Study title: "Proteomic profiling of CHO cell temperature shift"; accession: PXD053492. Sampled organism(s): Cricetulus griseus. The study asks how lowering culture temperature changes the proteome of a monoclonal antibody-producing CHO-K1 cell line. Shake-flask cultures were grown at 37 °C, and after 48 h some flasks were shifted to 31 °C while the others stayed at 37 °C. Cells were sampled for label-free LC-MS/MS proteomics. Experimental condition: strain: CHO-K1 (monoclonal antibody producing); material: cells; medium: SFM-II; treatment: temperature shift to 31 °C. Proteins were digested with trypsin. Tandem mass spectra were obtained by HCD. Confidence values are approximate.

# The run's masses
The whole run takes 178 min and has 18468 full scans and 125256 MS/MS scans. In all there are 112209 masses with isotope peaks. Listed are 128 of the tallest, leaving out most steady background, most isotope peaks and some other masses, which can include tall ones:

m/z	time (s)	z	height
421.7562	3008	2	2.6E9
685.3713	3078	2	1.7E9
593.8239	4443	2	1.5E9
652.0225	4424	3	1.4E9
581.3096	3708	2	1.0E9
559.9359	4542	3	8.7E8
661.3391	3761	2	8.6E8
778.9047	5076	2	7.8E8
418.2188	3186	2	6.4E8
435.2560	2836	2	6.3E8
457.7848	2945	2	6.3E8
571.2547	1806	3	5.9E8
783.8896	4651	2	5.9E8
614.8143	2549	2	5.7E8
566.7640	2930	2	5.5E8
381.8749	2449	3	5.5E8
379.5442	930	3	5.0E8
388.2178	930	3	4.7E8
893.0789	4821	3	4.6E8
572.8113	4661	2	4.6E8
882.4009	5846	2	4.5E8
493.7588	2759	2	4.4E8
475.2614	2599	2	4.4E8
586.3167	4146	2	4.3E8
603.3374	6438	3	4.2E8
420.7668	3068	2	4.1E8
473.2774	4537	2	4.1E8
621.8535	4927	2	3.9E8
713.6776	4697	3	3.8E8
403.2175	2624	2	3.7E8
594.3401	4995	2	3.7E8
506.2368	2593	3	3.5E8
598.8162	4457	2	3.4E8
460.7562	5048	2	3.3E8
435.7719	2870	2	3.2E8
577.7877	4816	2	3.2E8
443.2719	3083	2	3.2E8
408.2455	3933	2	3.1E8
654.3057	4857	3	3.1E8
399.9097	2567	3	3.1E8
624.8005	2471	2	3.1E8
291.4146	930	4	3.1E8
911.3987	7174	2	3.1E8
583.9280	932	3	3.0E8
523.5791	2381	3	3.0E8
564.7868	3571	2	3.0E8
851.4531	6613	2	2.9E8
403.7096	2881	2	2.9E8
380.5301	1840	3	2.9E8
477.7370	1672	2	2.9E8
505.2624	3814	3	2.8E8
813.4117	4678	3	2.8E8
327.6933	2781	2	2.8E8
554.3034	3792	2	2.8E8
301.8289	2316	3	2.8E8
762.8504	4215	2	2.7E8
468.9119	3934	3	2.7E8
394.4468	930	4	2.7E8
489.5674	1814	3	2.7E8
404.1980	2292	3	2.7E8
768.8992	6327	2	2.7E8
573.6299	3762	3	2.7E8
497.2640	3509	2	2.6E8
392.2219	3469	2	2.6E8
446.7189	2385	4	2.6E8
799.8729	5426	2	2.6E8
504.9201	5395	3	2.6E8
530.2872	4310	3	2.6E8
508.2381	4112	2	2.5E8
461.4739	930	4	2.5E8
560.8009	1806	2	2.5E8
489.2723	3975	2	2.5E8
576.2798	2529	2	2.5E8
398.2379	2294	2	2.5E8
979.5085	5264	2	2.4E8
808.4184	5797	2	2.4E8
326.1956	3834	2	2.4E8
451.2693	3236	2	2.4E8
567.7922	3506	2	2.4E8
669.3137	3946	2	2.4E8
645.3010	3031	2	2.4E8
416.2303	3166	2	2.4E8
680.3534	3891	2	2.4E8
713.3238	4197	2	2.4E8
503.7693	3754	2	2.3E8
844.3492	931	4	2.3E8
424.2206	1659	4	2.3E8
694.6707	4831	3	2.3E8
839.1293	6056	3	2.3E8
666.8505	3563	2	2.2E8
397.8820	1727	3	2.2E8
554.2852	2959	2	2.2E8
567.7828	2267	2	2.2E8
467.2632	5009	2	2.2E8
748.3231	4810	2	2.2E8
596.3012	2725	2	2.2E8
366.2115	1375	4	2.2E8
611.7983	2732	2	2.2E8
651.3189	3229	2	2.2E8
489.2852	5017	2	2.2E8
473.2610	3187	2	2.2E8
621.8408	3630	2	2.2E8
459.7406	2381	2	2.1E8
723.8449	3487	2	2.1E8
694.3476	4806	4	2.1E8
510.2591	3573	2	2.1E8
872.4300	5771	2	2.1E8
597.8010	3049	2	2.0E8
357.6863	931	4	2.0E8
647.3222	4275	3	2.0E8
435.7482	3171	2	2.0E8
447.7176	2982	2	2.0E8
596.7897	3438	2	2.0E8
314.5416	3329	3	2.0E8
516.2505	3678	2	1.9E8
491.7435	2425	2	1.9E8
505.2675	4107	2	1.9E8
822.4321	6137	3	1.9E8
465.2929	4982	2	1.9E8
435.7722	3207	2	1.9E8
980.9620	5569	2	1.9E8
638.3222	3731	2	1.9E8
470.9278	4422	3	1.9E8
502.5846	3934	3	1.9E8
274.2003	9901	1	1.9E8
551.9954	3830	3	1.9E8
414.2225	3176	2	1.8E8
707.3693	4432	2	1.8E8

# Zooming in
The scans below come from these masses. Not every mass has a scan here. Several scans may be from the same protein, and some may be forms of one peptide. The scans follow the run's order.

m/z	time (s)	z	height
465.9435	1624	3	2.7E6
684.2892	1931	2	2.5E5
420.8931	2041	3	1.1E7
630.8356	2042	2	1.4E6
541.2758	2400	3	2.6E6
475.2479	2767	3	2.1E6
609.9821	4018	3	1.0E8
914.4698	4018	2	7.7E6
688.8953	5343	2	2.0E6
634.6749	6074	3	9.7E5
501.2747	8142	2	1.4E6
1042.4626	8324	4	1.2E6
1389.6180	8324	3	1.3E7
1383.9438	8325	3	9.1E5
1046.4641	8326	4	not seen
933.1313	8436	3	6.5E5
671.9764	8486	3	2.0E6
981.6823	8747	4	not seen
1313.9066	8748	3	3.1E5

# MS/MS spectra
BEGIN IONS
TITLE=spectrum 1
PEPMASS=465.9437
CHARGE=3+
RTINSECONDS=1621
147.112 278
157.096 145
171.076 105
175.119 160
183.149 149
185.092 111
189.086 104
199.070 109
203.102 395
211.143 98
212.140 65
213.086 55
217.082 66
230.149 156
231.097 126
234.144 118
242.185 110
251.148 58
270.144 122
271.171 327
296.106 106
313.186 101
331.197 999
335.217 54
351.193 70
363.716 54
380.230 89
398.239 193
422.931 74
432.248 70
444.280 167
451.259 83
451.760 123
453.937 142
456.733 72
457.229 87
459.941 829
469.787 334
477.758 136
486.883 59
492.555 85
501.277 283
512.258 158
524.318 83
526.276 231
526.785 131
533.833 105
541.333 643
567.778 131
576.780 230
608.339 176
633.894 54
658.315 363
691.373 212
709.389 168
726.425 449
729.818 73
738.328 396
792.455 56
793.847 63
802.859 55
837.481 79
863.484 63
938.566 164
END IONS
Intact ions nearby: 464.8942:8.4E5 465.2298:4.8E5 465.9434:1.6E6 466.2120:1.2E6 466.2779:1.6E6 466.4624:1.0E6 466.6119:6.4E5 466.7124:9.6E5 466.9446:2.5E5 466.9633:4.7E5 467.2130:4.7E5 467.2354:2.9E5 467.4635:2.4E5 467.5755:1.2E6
Annotated peaks:
147.112	y1
234.144	y2
331.197	y3
444.280	y4
541.333	y5
271.171	y5++
335.217	y6++
938.566	y9
469.787	y9++
533.833	y10++
633.894	y12++
422.931	y12+++
217.082	b2
313.186	y3-H2O
157.096	y3-H2O++
199.070	b2-H2O
608.339	b6-H2O
709.389	b7-H2O
837.481	b8-H2O
189.086	a2
459.941	precursor-H2O+++
183.149	internal PL-CO
185.092	internal PS
211.143	internal PL
212.140	internal TK-H2O
230.149	internal TK
242.185	internal LK
270.144	internal PAT
398.239	internal KPAT
Candidate: ESLKPATKPLPSK (confidence 99%)
From: Microtubule-associated protein 1B (Map1b, A0A8C2MBL3)

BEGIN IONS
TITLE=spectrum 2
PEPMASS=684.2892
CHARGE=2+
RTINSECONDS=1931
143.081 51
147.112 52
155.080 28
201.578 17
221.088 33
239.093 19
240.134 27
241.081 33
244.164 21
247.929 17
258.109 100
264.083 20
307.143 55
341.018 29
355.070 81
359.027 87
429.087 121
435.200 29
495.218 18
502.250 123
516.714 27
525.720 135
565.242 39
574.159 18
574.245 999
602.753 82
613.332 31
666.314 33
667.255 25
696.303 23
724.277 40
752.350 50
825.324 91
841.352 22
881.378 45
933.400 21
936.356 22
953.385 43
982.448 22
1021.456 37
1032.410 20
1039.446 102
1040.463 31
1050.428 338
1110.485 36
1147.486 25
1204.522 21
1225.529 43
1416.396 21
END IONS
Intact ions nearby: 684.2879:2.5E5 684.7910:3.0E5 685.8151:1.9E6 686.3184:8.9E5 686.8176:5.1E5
Annotated peaks:
147.112	y1
307.143	y2
435.200	y3
724.277	y5
825.324	y6
953.385	y7
1050.428	y8
525.720	y8++
1147.486	y9
574.245	y9++
1204.522	y10
602.753	y10++
221.088	b2
936.356	y7-NH3
1032.410	y8-H2O
516.714	y8-H2O++
565.242	y9-H2O++
155.080	internal GP
258.109	internal EQ
Candidate: YGPPQTC(+57.02)EQC(+57.02)K (confidence 99%)
From: Protein FAM76B (Fam76b, A0A3L7HQI8)

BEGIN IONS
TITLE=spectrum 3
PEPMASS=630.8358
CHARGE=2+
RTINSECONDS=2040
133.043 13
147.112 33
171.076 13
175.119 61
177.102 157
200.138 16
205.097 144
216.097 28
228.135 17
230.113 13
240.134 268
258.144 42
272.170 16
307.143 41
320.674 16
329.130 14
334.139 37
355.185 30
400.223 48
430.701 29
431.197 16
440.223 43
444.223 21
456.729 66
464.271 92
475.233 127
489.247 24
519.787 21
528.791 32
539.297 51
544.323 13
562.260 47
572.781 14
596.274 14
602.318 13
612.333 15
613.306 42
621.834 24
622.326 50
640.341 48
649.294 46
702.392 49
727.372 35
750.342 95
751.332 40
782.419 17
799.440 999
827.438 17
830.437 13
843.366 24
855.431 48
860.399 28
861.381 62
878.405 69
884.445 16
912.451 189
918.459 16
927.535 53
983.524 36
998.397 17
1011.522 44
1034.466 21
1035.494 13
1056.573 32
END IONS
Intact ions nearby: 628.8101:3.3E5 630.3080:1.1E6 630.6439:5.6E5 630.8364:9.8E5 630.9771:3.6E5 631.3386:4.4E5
Annotated peaks:
175.119	y1
544.323	y4
702.392	y6
799.440	y7
400.223	y7++
927.535	y8
464.271	y8++
1056.573	y9
528.791	y9++
205.097	b2
334.139	b3
830.437	b8
782.419	y7-NH3
519.787	y9-H2O++
444.223	b4-H2O
177.102	a2
621.834	precursor-H2O++
622.326	precursor-NH3++
240.134	internal EK-H2O
258.144	internal EK
Candidate: GFEKPSAIQQR (confidence 99%)
From: RNA helicase (LOC100769812, A0A8C2LSK1)

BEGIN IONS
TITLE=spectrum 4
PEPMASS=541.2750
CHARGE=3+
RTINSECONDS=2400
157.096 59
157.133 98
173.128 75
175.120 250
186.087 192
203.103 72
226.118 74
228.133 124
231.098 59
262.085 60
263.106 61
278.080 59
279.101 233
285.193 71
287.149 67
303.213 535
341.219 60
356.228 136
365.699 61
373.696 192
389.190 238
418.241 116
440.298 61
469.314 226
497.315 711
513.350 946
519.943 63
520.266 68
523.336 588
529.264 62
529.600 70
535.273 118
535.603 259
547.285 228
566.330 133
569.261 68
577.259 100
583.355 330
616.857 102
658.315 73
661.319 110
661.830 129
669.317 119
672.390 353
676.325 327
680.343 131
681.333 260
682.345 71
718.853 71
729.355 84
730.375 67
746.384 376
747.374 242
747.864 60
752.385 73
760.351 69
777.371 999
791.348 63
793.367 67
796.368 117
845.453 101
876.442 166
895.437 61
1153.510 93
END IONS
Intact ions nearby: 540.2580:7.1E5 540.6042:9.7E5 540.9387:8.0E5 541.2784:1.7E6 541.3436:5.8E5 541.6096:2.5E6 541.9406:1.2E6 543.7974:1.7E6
Annotated peaks:
175.120	y1
303.213	y2
418.241	y3
547.285	y4
676.325	y5
777.371	y6
389.190	y6++
876.442	y7
1153.510	y9
577.259	y9++
669.317	y11++
718.853	y12++
285.193	b3
356.228	b4
469.314	b5
583.355	b6
746.384	b7
373.696	b7++
845.453	b8
658.315	y5-H2O
760.351	y6-NH3
566.330	b6-NH3
729.355	b7-NH3
535.273	precursor-H2O+++
535.603	precursor-NH3+++
157.096	internal GV
203.103	internal TE-CO
228.133	internal IN
231.098	internal TE
263.106	internal M(+31.99)V
278.080	internal NM(+31.99)
341.219	internal GVAI
Candidate: KGVAINM(+31.99)VTEEDKR (confidence 90%)
From: RNA helicase (LOC100769812, A0A8C2LSK1)

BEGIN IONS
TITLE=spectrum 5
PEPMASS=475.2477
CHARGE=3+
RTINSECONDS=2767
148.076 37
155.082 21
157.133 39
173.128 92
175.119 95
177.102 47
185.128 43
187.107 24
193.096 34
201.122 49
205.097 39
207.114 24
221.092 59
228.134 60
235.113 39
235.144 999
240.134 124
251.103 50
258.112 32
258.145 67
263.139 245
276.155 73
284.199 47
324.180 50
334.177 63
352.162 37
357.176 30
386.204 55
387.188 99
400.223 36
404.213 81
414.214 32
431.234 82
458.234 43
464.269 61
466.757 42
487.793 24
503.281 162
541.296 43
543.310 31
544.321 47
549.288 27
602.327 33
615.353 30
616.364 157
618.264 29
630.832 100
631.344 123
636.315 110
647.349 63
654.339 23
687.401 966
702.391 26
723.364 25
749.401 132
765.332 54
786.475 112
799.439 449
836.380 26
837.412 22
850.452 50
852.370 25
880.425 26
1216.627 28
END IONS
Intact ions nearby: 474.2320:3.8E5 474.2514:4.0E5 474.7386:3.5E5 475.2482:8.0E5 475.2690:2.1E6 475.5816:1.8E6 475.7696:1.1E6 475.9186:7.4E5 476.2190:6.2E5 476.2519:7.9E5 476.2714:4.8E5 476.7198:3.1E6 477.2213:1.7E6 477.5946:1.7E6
Relative to scan 3, this peptide measures about 163.06 Da heavier. Recurring here: that scan's y1, y4, y6, y7, y7++ and y8++.
Annotated peaks:
175.119	y1
431.234	y3
544.321	y4
615.353	y5
702.391	y6
799.439	y7
400.223	y7++
464.269	y8++
602.327	y10++
630.832	y11++
221.092	b2
880.425	b8
414.214	y3-NH3
193.096	a2
Candidate: YGFEKPSAIQQR (confidence 99%)
From: RNA helicase (LOC100769812, A0A8C2LSK1)

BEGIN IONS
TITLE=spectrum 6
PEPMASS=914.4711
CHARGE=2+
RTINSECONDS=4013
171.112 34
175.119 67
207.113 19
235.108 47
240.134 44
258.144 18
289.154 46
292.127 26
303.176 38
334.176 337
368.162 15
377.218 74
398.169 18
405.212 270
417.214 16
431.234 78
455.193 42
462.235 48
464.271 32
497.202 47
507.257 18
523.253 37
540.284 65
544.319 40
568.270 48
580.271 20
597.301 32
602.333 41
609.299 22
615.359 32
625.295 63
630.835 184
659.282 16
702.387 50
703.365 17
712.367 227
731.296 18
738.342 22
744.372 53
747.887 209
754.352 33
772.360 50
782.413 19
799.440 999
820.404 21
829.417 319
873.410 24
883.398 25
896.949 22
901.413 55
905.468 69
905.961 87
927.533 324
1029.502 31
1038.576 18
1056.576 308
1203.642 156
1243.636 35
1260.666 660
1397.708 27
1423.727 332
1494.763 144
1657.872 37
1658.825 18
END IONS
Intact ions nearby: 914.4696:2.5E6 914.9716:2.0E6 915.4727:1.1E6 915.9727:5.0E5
Relative to scan 5, the neutral mass is about 404.21 Da heavier. Recurring here: that scan's y1, y3, y4, y5, y6, y7, y8++ and y11++. Moved by the same mass: scan 5's b2 to 625.295 (b6 here).
Annotated peaks:
175.119	y1
303.176	y2
431.234	y3
544.319	y4
615.359	y5
702.387	y6
799.440	y7
927.533	y8
464.271	y8++
1056.576	y9
1203.642	y10
1260.666	y11
630.835	y11++
1423.727	y12
712.367	y12++
1494.763	y13
747.887	y13++
829.417	y14++
171.112	b2
334.176	b3
405.212	b4
568.270	b5
625.295	b6
772.360	b7
901.413	b8
1029.502	b9
1397.708	b13
782.413	y7-NH3
1038.576	y9-H2O
1243.636	y11-NH3
703.365	y12-H2O++
820.404	y14-H2O++
754.352	b7-H2O
883.398	b8-H2O
377.218	a4
540.284	a5
597.301	a6
744.372	a7
873.410	a8
905.468	precursor-H2O++
905.961	precursor-NH3++
207.113	internal YA-CO
235.108	internal YA
240.134	internal EK-H2O
258.144	internal EK
292.127	internal AYG
368.162	internal YGF
398.169	internal YAY
455.193	internal YAYG
462.235	internal GFEK
497.202	internal YGFE
Candidate: GIYAYGFEKPSAIQQR (confidence 99%)
From: RNA helicase (LOC100769812, A0A8C2LSK1)

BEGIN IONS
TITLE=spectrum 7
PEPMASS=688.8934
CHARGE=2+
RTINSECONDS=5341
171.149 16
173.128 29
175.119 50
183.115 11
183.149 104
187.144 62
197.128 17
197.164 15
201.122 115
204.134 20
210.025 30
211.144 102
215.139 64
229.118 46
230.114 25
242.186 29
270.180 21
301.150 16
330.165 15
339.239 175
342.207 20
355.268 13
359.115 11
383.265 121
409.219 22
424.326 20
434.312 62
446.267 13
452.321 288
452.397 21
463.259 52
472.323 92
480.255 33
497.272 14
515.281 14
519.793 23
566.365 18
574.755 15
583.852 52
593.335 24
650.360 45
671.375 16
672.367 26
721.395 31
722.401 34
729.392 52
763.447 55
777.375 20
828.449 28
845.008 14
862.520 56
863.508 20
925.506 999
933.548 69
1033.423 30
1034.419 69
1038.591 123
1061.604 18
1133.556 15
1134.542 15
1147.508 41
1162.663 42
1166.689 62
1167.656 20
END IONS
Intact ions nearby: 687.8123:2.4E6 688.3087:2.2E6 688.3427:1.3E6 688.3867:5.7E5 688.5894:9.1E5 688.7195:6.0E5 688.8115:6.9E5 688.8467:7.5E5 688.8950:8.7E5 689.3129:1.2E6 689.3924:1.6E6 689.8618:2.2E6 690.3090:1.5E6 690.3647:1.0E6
Annotated peaks:
175.119	y1
650.360	y5
763.447	y6
862.520	y7
933.548	y8
1061.604	y9
1162.663	y10
215.139	b2
515.281	b5
197.128	b2-H2O
497.272	b5-H2O
187.144	a2
Candidate: TITQAVIFLNTR (confidence 45%) / TITQAVIFINTR (confidence 45%)
The sequence fits with Ile and with Leu.
From: RNA helicase (LOC100769812, A0A8C2LSK1)

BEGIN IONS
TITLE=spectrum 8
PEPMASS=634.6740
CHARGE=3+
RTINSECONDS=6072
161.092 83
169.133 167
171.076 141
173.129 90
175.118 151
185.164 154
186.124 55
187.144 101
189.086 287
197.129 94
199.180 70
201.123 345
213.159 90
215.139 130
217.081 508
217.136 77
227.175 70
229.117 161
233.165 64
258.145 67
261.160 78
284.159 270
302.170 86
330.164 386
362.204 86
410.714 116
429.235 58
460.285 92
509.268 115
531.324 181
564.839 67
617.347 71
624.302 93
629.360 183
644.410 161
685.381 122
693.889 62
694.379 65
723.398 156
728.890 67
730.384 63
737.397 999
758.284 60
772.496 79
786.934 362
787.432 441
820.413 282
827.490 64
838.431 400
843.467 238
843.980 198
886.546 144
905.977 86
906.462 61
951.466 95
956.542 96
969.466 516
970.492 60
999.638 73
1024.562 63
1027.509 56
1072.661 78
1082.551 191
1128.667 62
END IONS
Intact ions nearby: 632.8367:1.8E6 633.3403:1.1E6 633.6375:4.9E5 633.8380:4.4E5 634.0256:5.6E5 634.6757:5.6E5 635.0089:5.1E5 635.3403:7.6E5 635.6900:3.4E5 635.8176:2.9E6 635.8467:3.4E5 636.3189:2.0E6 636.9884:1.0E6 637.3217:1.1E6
Annotated peaks:
175.118	y1
460.285	y4
531.324	y5
644.410	y6
772.496	y7
886.546	y8
999.638	y9
1128.667	y10
564.839	y10++
629.360	y11++
693.889	y12++
737.397	y13++
786.934	y14++
843.467	y15++
217.081	b2
330.164	b3
429.235	b4
186.124	y3-H2O++
685.381	y12-NH3++
728.890	y13-NH3++
189.086	a2
302.170	a3
185.164	internal LV-CO
187.144	internal TI-CO
197.129	internal TI-H2O
201.123	internal DL-CO
213.159	internal LV
215.139	internal TI
229.117	internal DL
787.432	y14++ M+1
Candidate: TDLVSEEELNKLAATIR (confidence 99%)
From: COBW domain-containing protein 1 isoform X3 (LOC100765393, A0A8C2MPR7)

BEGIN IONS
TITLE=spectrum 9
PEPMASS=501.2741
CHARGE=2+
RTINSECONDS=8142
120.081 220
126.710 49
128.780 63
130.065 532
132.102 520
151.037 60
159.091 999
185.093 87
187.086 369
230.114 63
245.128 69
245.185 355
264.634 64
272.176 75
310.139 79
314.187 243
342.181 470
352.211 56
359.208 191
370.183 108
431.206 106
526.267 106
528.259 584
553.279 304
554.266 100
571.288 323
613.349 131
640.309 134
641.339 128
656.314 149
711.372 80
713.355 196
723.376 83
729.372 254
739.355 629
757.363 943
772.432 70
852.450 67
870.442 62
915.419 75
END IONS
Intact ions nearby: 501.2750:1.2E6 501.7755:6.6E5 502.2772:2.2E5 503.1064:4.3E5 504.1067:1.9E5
Annotated peaks:
132.102	y1
245.185	y2
571.288	b5
757.363	b7
870.442	b8
553.279	b5-H2O
554.266	b5-NH3
739.355	b7-H2O
Candidate: M(+15.99)PLNVADLI (confidence 85%)
From: RNA helicase (LOC100769812, A0A8C2LSK1)

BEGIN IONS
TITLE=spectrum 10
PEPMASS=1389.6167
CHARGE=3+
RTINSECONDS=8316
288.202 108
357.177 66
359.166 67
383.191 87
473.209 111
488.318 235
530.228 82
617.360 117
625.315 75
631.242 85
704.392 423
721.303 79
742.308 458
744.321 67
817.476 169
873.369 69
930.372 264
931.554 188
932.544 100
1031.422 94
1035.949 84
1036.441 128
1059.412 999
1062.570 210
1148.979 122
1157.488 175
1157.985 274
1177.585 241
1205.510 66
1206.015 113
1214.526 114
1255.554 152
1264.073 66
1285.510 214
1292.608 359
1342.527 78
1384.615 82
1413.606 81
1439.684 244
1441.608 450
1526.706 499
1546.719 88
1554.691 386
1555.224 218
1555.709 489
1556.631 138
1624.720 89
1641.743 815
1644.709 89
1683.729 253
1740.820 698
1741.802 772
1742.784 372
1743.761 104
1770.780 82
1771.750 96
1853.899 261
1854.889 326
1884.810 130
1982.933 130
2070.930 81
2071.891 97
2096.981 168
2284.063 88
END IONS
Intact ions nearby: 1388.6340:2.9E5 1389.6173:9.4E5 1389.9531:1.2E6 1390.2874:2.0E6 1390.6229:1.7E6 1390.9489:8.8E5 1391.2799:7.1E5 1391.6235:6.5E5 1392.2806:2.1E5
Annotated peaks:
288.202	y2
488.318	y4
617.360	y5
704.392	y6
817.476	y7
1062.570	y9
1177.585	y10
1292.608	y11
1439.684	y12
1526.706	y13
1641.743	y14
1740.820	y15
1853.899	y16
1982.933	y17
2096.981	y18
359.166	b3
473.209	b4
530.228	b5
742.308	b7
930.372	b9
1059.412	b10
1285.510	b12
1342.527	b13
1441.608	b14
721.303	b14++
1554.691	b15
1683.729	b16
1770.780	b17
1884.810	b18
1035.949	b19++
1157.488	b21++
1624.720	y14-NH3
1148.979	b21-NH3++
1205.510	b22-NH3++
1031.422	a10
1413.606	a14
357.177	internal NEI
383.191	internal PEGV
625.315	internal PEGVIE
1157.985	b21++ M+1
1206.015	b22-NH3++ M+1
1854.889	y16 M+1
Candidate: SRDNGPDGMEPEGVIESNWNEIVDSFDDMNLSESLLR (confidence 99%)
From: RNA helicase (LOC100769812, A0A8C2LSK1)

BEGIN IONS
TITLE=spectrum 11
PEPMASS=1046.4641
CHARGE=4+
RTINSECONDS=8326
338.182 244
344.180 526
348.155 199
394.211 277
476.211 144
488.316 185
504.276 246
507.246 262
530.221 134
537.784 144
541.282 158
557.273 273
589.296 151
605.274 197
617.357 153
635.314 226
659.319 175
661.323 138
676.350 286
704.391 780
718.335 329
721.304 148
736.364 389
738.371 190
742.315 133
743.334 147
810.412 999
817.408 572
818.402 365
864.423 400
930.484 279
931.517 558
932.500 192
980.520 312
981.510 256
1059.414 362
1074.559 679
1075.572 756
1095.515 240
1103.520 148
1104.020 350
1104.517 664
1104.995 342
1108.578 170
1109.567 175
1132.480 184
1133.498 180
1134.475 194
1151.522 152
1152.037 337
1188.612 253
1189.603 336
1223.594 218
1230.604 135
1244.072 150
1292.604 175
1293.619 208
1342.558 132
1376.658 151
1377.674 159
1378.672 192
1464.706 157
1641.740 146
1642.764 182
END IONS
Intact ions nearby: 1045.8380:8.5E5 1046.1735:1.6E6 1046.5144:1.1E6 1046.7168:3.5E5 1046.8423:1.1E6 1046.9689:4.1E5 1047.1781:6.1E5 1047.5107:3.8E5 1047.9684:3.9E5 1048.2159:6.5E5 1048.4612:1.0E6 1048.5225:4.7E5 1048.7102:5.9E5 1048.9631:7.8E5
Annotated peaks:
488.316	y4
617.357	y5
704.391	y6
931.517	y8
742.315	b7
1059.414	b10
530.221	b10++
1342.558	b13
721.304	b14++
Candidate: SRDNGPDGMEPEGVIESNWNEIVDSFDDM(+15.99)NLSESLLR (confidence 45%) / SRDNGPDGM(+15.99)EPEGVIESNWNEIVDSFDDMNLSESLLR (confidence 5%)
Too few site-determining ions to place the modification firmly.
From: RNA helicase (LOC100769812, A0A8C2LSK1), if the peptide is right
Likely also present: AFADALEVIPMALSENSGMNPIQTMTEVR (3+, m/z 1045.84): b5 476.211, y4 504.276, b6 589.296, y5 635.314, b7 718.335, y6 736.364, b8 817.408, y7 864.423, y9 1074.559, y12 1376.658

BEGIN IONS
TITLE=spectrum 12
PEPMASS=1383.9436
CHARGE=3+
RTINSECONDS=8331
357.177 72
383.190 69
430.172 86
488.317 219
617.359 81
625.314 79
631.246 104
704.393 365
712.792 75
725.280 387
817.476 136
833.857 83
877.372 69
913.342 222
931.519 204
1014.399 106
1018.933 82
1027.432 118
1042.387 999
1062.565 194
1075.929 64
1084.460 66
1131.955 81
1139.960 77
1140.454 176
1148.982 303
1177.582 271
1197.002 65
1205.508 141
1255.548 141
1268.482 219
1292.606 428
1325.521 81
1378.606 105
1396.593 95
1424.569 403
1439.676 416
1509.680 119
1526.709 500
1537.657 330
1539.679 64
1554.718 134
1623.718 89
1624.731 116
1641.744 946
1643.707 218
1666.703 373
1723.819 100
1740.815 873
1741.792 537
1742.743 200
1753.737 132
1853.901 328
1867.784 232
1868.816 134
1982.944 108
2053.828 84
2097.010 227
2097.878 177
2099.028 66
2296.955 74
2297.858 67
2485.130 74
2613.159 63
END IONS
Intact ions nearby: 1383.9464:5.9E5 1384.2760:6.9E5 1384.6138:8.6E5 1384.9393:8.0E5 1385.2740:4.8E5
Relative to scan 10, this peptide measures about 17.02 Da lighter. The peaks in common include scan 10's y11, y12, y13, y14, y15, y16, y17 and y18. Shifted by that mass: that scan's b7 to 725.280, b9 to 913.342, b10 to 1042.387, b12 to 1268.482, b13 to 1325.521.
Annotated peaks:
488.317	y4
617.359	y5
704.393	y6
817.476	y7
931.519	y8
1062.565	y9
1177.582	y10
1292.606	y11
1439.676	y12
1526.709	y13
1641.744	y14
1740.815	y15
1853.901	y16
1982.944	y17
2097.010	y18
2613.159	y22
1554.718	y27++
725.280	b7
913.342	b9
1042.387	b10
1268.482	b12
1325.521	b13
1424.569	b14
712.792	b14++
1537.657	b15
1666.703	b16
833.857	b16++
1753.737	b17
877.372	b17++
1867.784	b18
2053.828	b19
1027.432	b19++
1084.460	b20++
2296.955	b21
1148.982	b21++
1205.508	b22++
1509.680	y13-NH3
1623.718	y14-H2O
1624.731	y14-NH3
1018.933	b19-NH3++
1075.929	b20-NH3++
1139.960	b21-H2O++
1140.454	b21-NH3++
1197.002	b22-NH3++
1014.399	a10
357.177	internal NEI
383.190	internal PEGV
430.172	internal WNE
625.314	internal PEGVIE
Candidate: SRDN(-17.03)GPDGMEPEGVIESNWNEIVDSFDDMNLSESLLR (confidence 65%)
From: RNA helicase (LOC100769812, A0A8C2LSK1), if the peptide is right

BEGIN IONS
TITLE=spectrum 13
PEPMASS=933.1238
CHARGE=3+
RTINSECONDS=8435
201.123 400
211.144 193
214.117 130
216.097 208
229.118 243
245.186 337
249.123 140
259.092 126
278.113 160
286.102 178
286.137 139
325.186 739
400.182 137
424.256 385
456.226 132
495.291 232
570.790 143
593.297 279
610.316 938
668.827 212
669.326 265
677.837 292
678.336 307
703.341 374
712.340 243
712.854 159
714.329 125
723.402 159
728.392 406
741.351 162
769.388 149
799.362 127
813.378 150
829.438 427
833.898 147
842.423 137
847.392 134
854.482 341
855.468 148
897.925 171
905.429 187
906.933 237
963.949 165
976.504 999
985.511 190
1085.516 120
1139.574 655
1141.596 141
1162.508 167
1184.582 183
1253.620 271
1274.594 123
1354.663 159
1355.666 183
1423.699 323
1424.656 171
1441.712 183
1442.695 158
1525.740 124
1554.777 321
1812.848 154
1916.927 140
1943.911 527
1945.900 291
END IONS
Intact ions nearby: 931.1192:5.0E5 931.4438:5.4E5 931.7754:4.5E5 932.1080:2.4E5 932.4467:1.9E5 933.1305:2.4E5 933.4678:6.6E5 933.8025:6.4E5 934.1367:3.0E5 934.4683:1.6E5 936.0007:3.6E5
Annotated peaks:
245.186	y2
854.482	y8
728.392	b6
829.438	b7
976.504	b8
1139.574	b9
1253.620	b10
1354.663	b11
677.837	b11++
1441.712	b12
1554.777	b13
842.423	b14++
1812.848	b15
906.933	b15++
1943.911	b16
668.827	b11-H2O++
669.326	b11-NH3++
1423.699	b12-H2O
1424.656	b12-NH3
712.340	b12-H2O++
769.388	b13-NH3++
833.898	b14-NH3++
897.925	b15-H2O++
963.949	b16-NH3++
201.123	internal SI
211.144	internal PL
214.117	internal NV
216.097	internal NT
229.118	internal DI
249.123	internal TF
259.092	internal EE
278.113	internal YN
286.137	internal VAD
325.186	internal PLN
400.182	internal NVAD
424.256	internal PLNV
456.226	internal MPLN
495.291	internal PLNVA
610.316	internal PLNVAD
678.336	b11++ M+1
1355.666	b11 M+1
Candidate: TLRDIETFYNTSIEEMPLNVADLI (confidence 90%)
From: RNA helicase (LOC100769812, A0A8C2LSK1)

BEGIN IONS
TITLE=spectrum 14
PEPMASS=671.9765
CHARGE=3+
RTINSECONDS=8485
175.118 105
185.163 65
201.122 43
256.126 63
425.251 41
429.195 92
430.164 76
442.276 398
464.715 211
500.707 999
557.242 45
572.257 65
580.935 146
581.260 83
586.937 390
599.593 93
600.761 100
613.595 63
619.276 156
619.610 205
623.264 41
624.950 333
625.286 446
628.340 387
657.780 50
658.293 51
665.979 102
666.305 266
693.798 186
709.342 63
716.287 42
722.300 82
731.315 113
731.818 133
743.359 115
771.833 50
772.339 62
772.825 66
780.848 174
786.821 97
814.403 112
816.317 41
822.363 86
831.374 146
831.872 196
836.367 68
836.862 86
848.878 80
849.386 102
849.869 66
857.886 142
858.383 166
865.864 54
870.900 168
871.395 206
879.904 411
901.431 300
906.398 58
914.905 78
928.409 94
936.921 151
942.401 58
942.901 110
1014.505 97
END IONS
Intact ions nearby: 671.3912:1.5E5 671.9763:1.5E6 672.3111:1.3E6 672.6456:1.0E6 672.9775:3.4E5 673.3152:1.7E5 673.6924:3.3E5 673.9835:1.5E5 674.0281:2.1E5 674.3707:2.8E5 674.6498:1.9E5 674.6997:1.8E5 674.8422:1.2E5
Annotated peaks: no ion series assigned
Candidate: no peptide assigned

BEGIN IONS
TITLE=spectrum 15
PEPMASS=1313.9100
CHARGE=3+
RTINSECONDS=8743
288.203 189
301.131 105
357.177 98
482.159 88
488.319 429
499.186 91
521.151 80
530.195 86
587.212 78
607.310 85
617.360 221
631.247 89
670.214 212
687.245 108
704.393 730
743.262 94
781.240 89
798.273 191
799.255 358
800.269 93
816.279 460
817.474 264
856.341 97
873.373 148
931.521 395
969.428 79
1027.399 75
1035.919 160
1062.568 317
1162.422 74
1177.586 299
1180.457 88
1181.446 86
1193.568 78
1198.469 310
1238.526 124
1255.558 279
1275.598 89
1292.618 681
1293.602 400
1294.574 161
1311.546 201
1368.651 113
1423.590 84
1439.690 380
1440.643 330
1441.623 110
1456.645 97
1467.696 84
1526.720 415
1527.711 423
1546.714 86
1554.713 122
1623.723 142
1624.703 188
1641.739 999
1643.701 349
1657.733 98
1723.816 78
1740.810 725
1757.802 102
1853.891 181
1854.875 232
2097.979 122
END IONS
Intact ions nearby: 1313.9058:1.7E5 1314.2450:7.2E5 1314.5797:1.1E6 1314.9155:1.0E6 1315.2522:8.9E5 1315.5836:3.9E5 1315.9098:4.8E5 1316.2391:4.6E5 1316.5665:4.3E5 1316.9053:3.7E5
Compared with scan 10, the neutral mass is about 227.12 Da lighter. Shared peaks include that scan's y9, y10, y11, y12, y13, y14, y15 and y16.
Annotated peaks:
288.203	y2
488.319	y4
617.360	y5
704.393	y6
817.474	y7
931.521	y8
1062.568	y9
1177.586	y10
1292.618	y11
1439.690	y12
1526.720	y13
1641.739	y14
1740.810	y15
1853.891	y16
499.186	b5
687.245	b7
816.279	b8
1198.469	b12
1311.546	b13
1275.598	y11-NH3
1623.723	y14-H2O
1624.703	y14-NH3
482.159	b5-NH3
670.214	b7-NH3
798.273	b8-H2O
799.255	b8-NH3
1180.457	b12-H2O
1181.446	b12-NH3
1423.590	b14-NH3
357.177	internal NEI
530.195	internal PDGME
1527.711	y13 M+1
Candidate: DNGPDGMEPEGVIESNW(+15.99)NEIVDSFDDMNLSESLLR (confidence 99%)
From: RNA helicase (LOC100769812, A0A8C2LSK1)

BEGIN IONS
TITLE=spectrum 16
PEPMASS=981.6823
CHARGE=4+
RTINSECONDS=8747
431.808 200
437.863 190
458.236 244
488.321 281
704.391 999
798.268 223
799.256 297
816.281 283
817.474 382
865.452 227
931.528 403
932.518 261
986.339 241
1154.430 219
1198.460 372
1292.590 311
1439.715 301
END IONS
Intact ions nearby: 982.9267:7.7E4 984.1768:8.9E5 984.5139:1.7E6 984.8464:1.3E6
Compared with scan 15, the neutral mass is about 16.01 Da lighter. Shared peaks include scan 15's b8, b12, y4, y6, y7, y8 and y11.
Annotated peaks:
488.321	y4
704.391	y6
817.474	y7
931.528	y8
1292.590	y11
816.281	b8
1198.460	b12
798.268	b8-H2O
799.256	b8-NH3
Candidate: DNGPDGMEPEGVIESNWNEIVDSFDDMNLSESLLR (confidence 60%)
From: RNA helicase (LOC100769812, A0A8C2LSK1), if the peptide is right

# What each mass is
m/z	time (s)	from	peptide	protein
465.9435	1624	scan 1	ESLKPATKPLPSK	Map1b
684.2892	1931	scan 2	YGPPQTC(+57.02)EQC(+57.02)K	Fam76b
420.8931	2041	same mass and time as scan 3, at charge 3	GFEKPSAIQQR	RNA helicase (A0A8C2LSK1)
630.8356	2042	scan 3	GFEKPSAIQQR	RNA helicase (A0A8C2LSK1)
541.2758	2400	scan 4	KGVAINM(+31.99)VTEEDKR	RNA helicase (A0A8C2LSK1)
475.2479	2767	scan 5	YGFEKPSAIQQR	RNA helicase (A0A8C2LSK1)
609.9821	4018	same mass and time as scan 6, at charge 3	GIYAYGFEKPSAIQQR	RNA helicase (A0A8C2LSK1)
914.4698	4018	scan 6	GIYAYGFEKPSAIQQR	RNA helicase (A0A8C2LSK1)
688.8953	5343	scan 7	TITQAVIFLNTR (I or L uncertain)	RNA helicase (A0A8C2LSK1)
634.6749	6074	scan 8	TDLVSEEELNKLAATIR	COBW domain-containing protein 1 isoform X3 (A0A8C2MPR7)
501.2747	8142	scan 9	M(+15.99)PLNVADLI	RNA helicase (A0A8C2LSK1)
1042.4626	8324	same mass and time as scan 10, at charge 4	SRDNGPDGMEPEGVIESNWNEIVDSFDDMNLSESLLR	RNA helicase (A0A8C2LSK1)
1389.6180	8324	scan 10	SRDNGPDGMEPEGVIESNWNEIVDSFDDMNLSESLLR	RNA helicase (A0A8C2LSK1)
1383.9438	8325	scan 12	SRDN(-17.03)GPDGMEPEGVIESNWNEIVDSFDDMNLSESLLR (uncertain)	RNA helicase (A0A8C2LSK1), if the peptide is right
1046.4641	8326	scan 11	SRDNGPDGMEPEGVIESNWNEIVDSFDDM(+15.99)NLSESLLR (only a guess)	RNA helicase (A0A8C2LSK1), if the peptide is right
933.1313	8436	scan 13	TLRDIETFYNTSIEEMPLNVADLI	RNA helicase (A0A8C2LSK1)
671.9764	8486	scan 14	not assigned	-
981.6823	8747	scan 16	DNGPDGMEPEGVIESNWNEIVDSFDDMNLSESLLR (uncertain)	RNA helicase (A0A8C2LSK1), if the peptide is right
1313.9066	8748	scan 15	DNGPDGMEPEGVIESNW(+15.99)NEIVDSFDDMNLSESLLR	RNA helicase (A0A8C2LSK1)

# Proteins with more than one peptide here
- Scans 3, 4, 5, 6, 7, 9, 10, 13 and 15: 9 peptides of RNA helicase (LOC100769812, A0A8C2LSK1). These scans cover residues 9-61, 271-282 and 369-406 of its 406 residues. Scans 11, 12 and 16 may belong here too.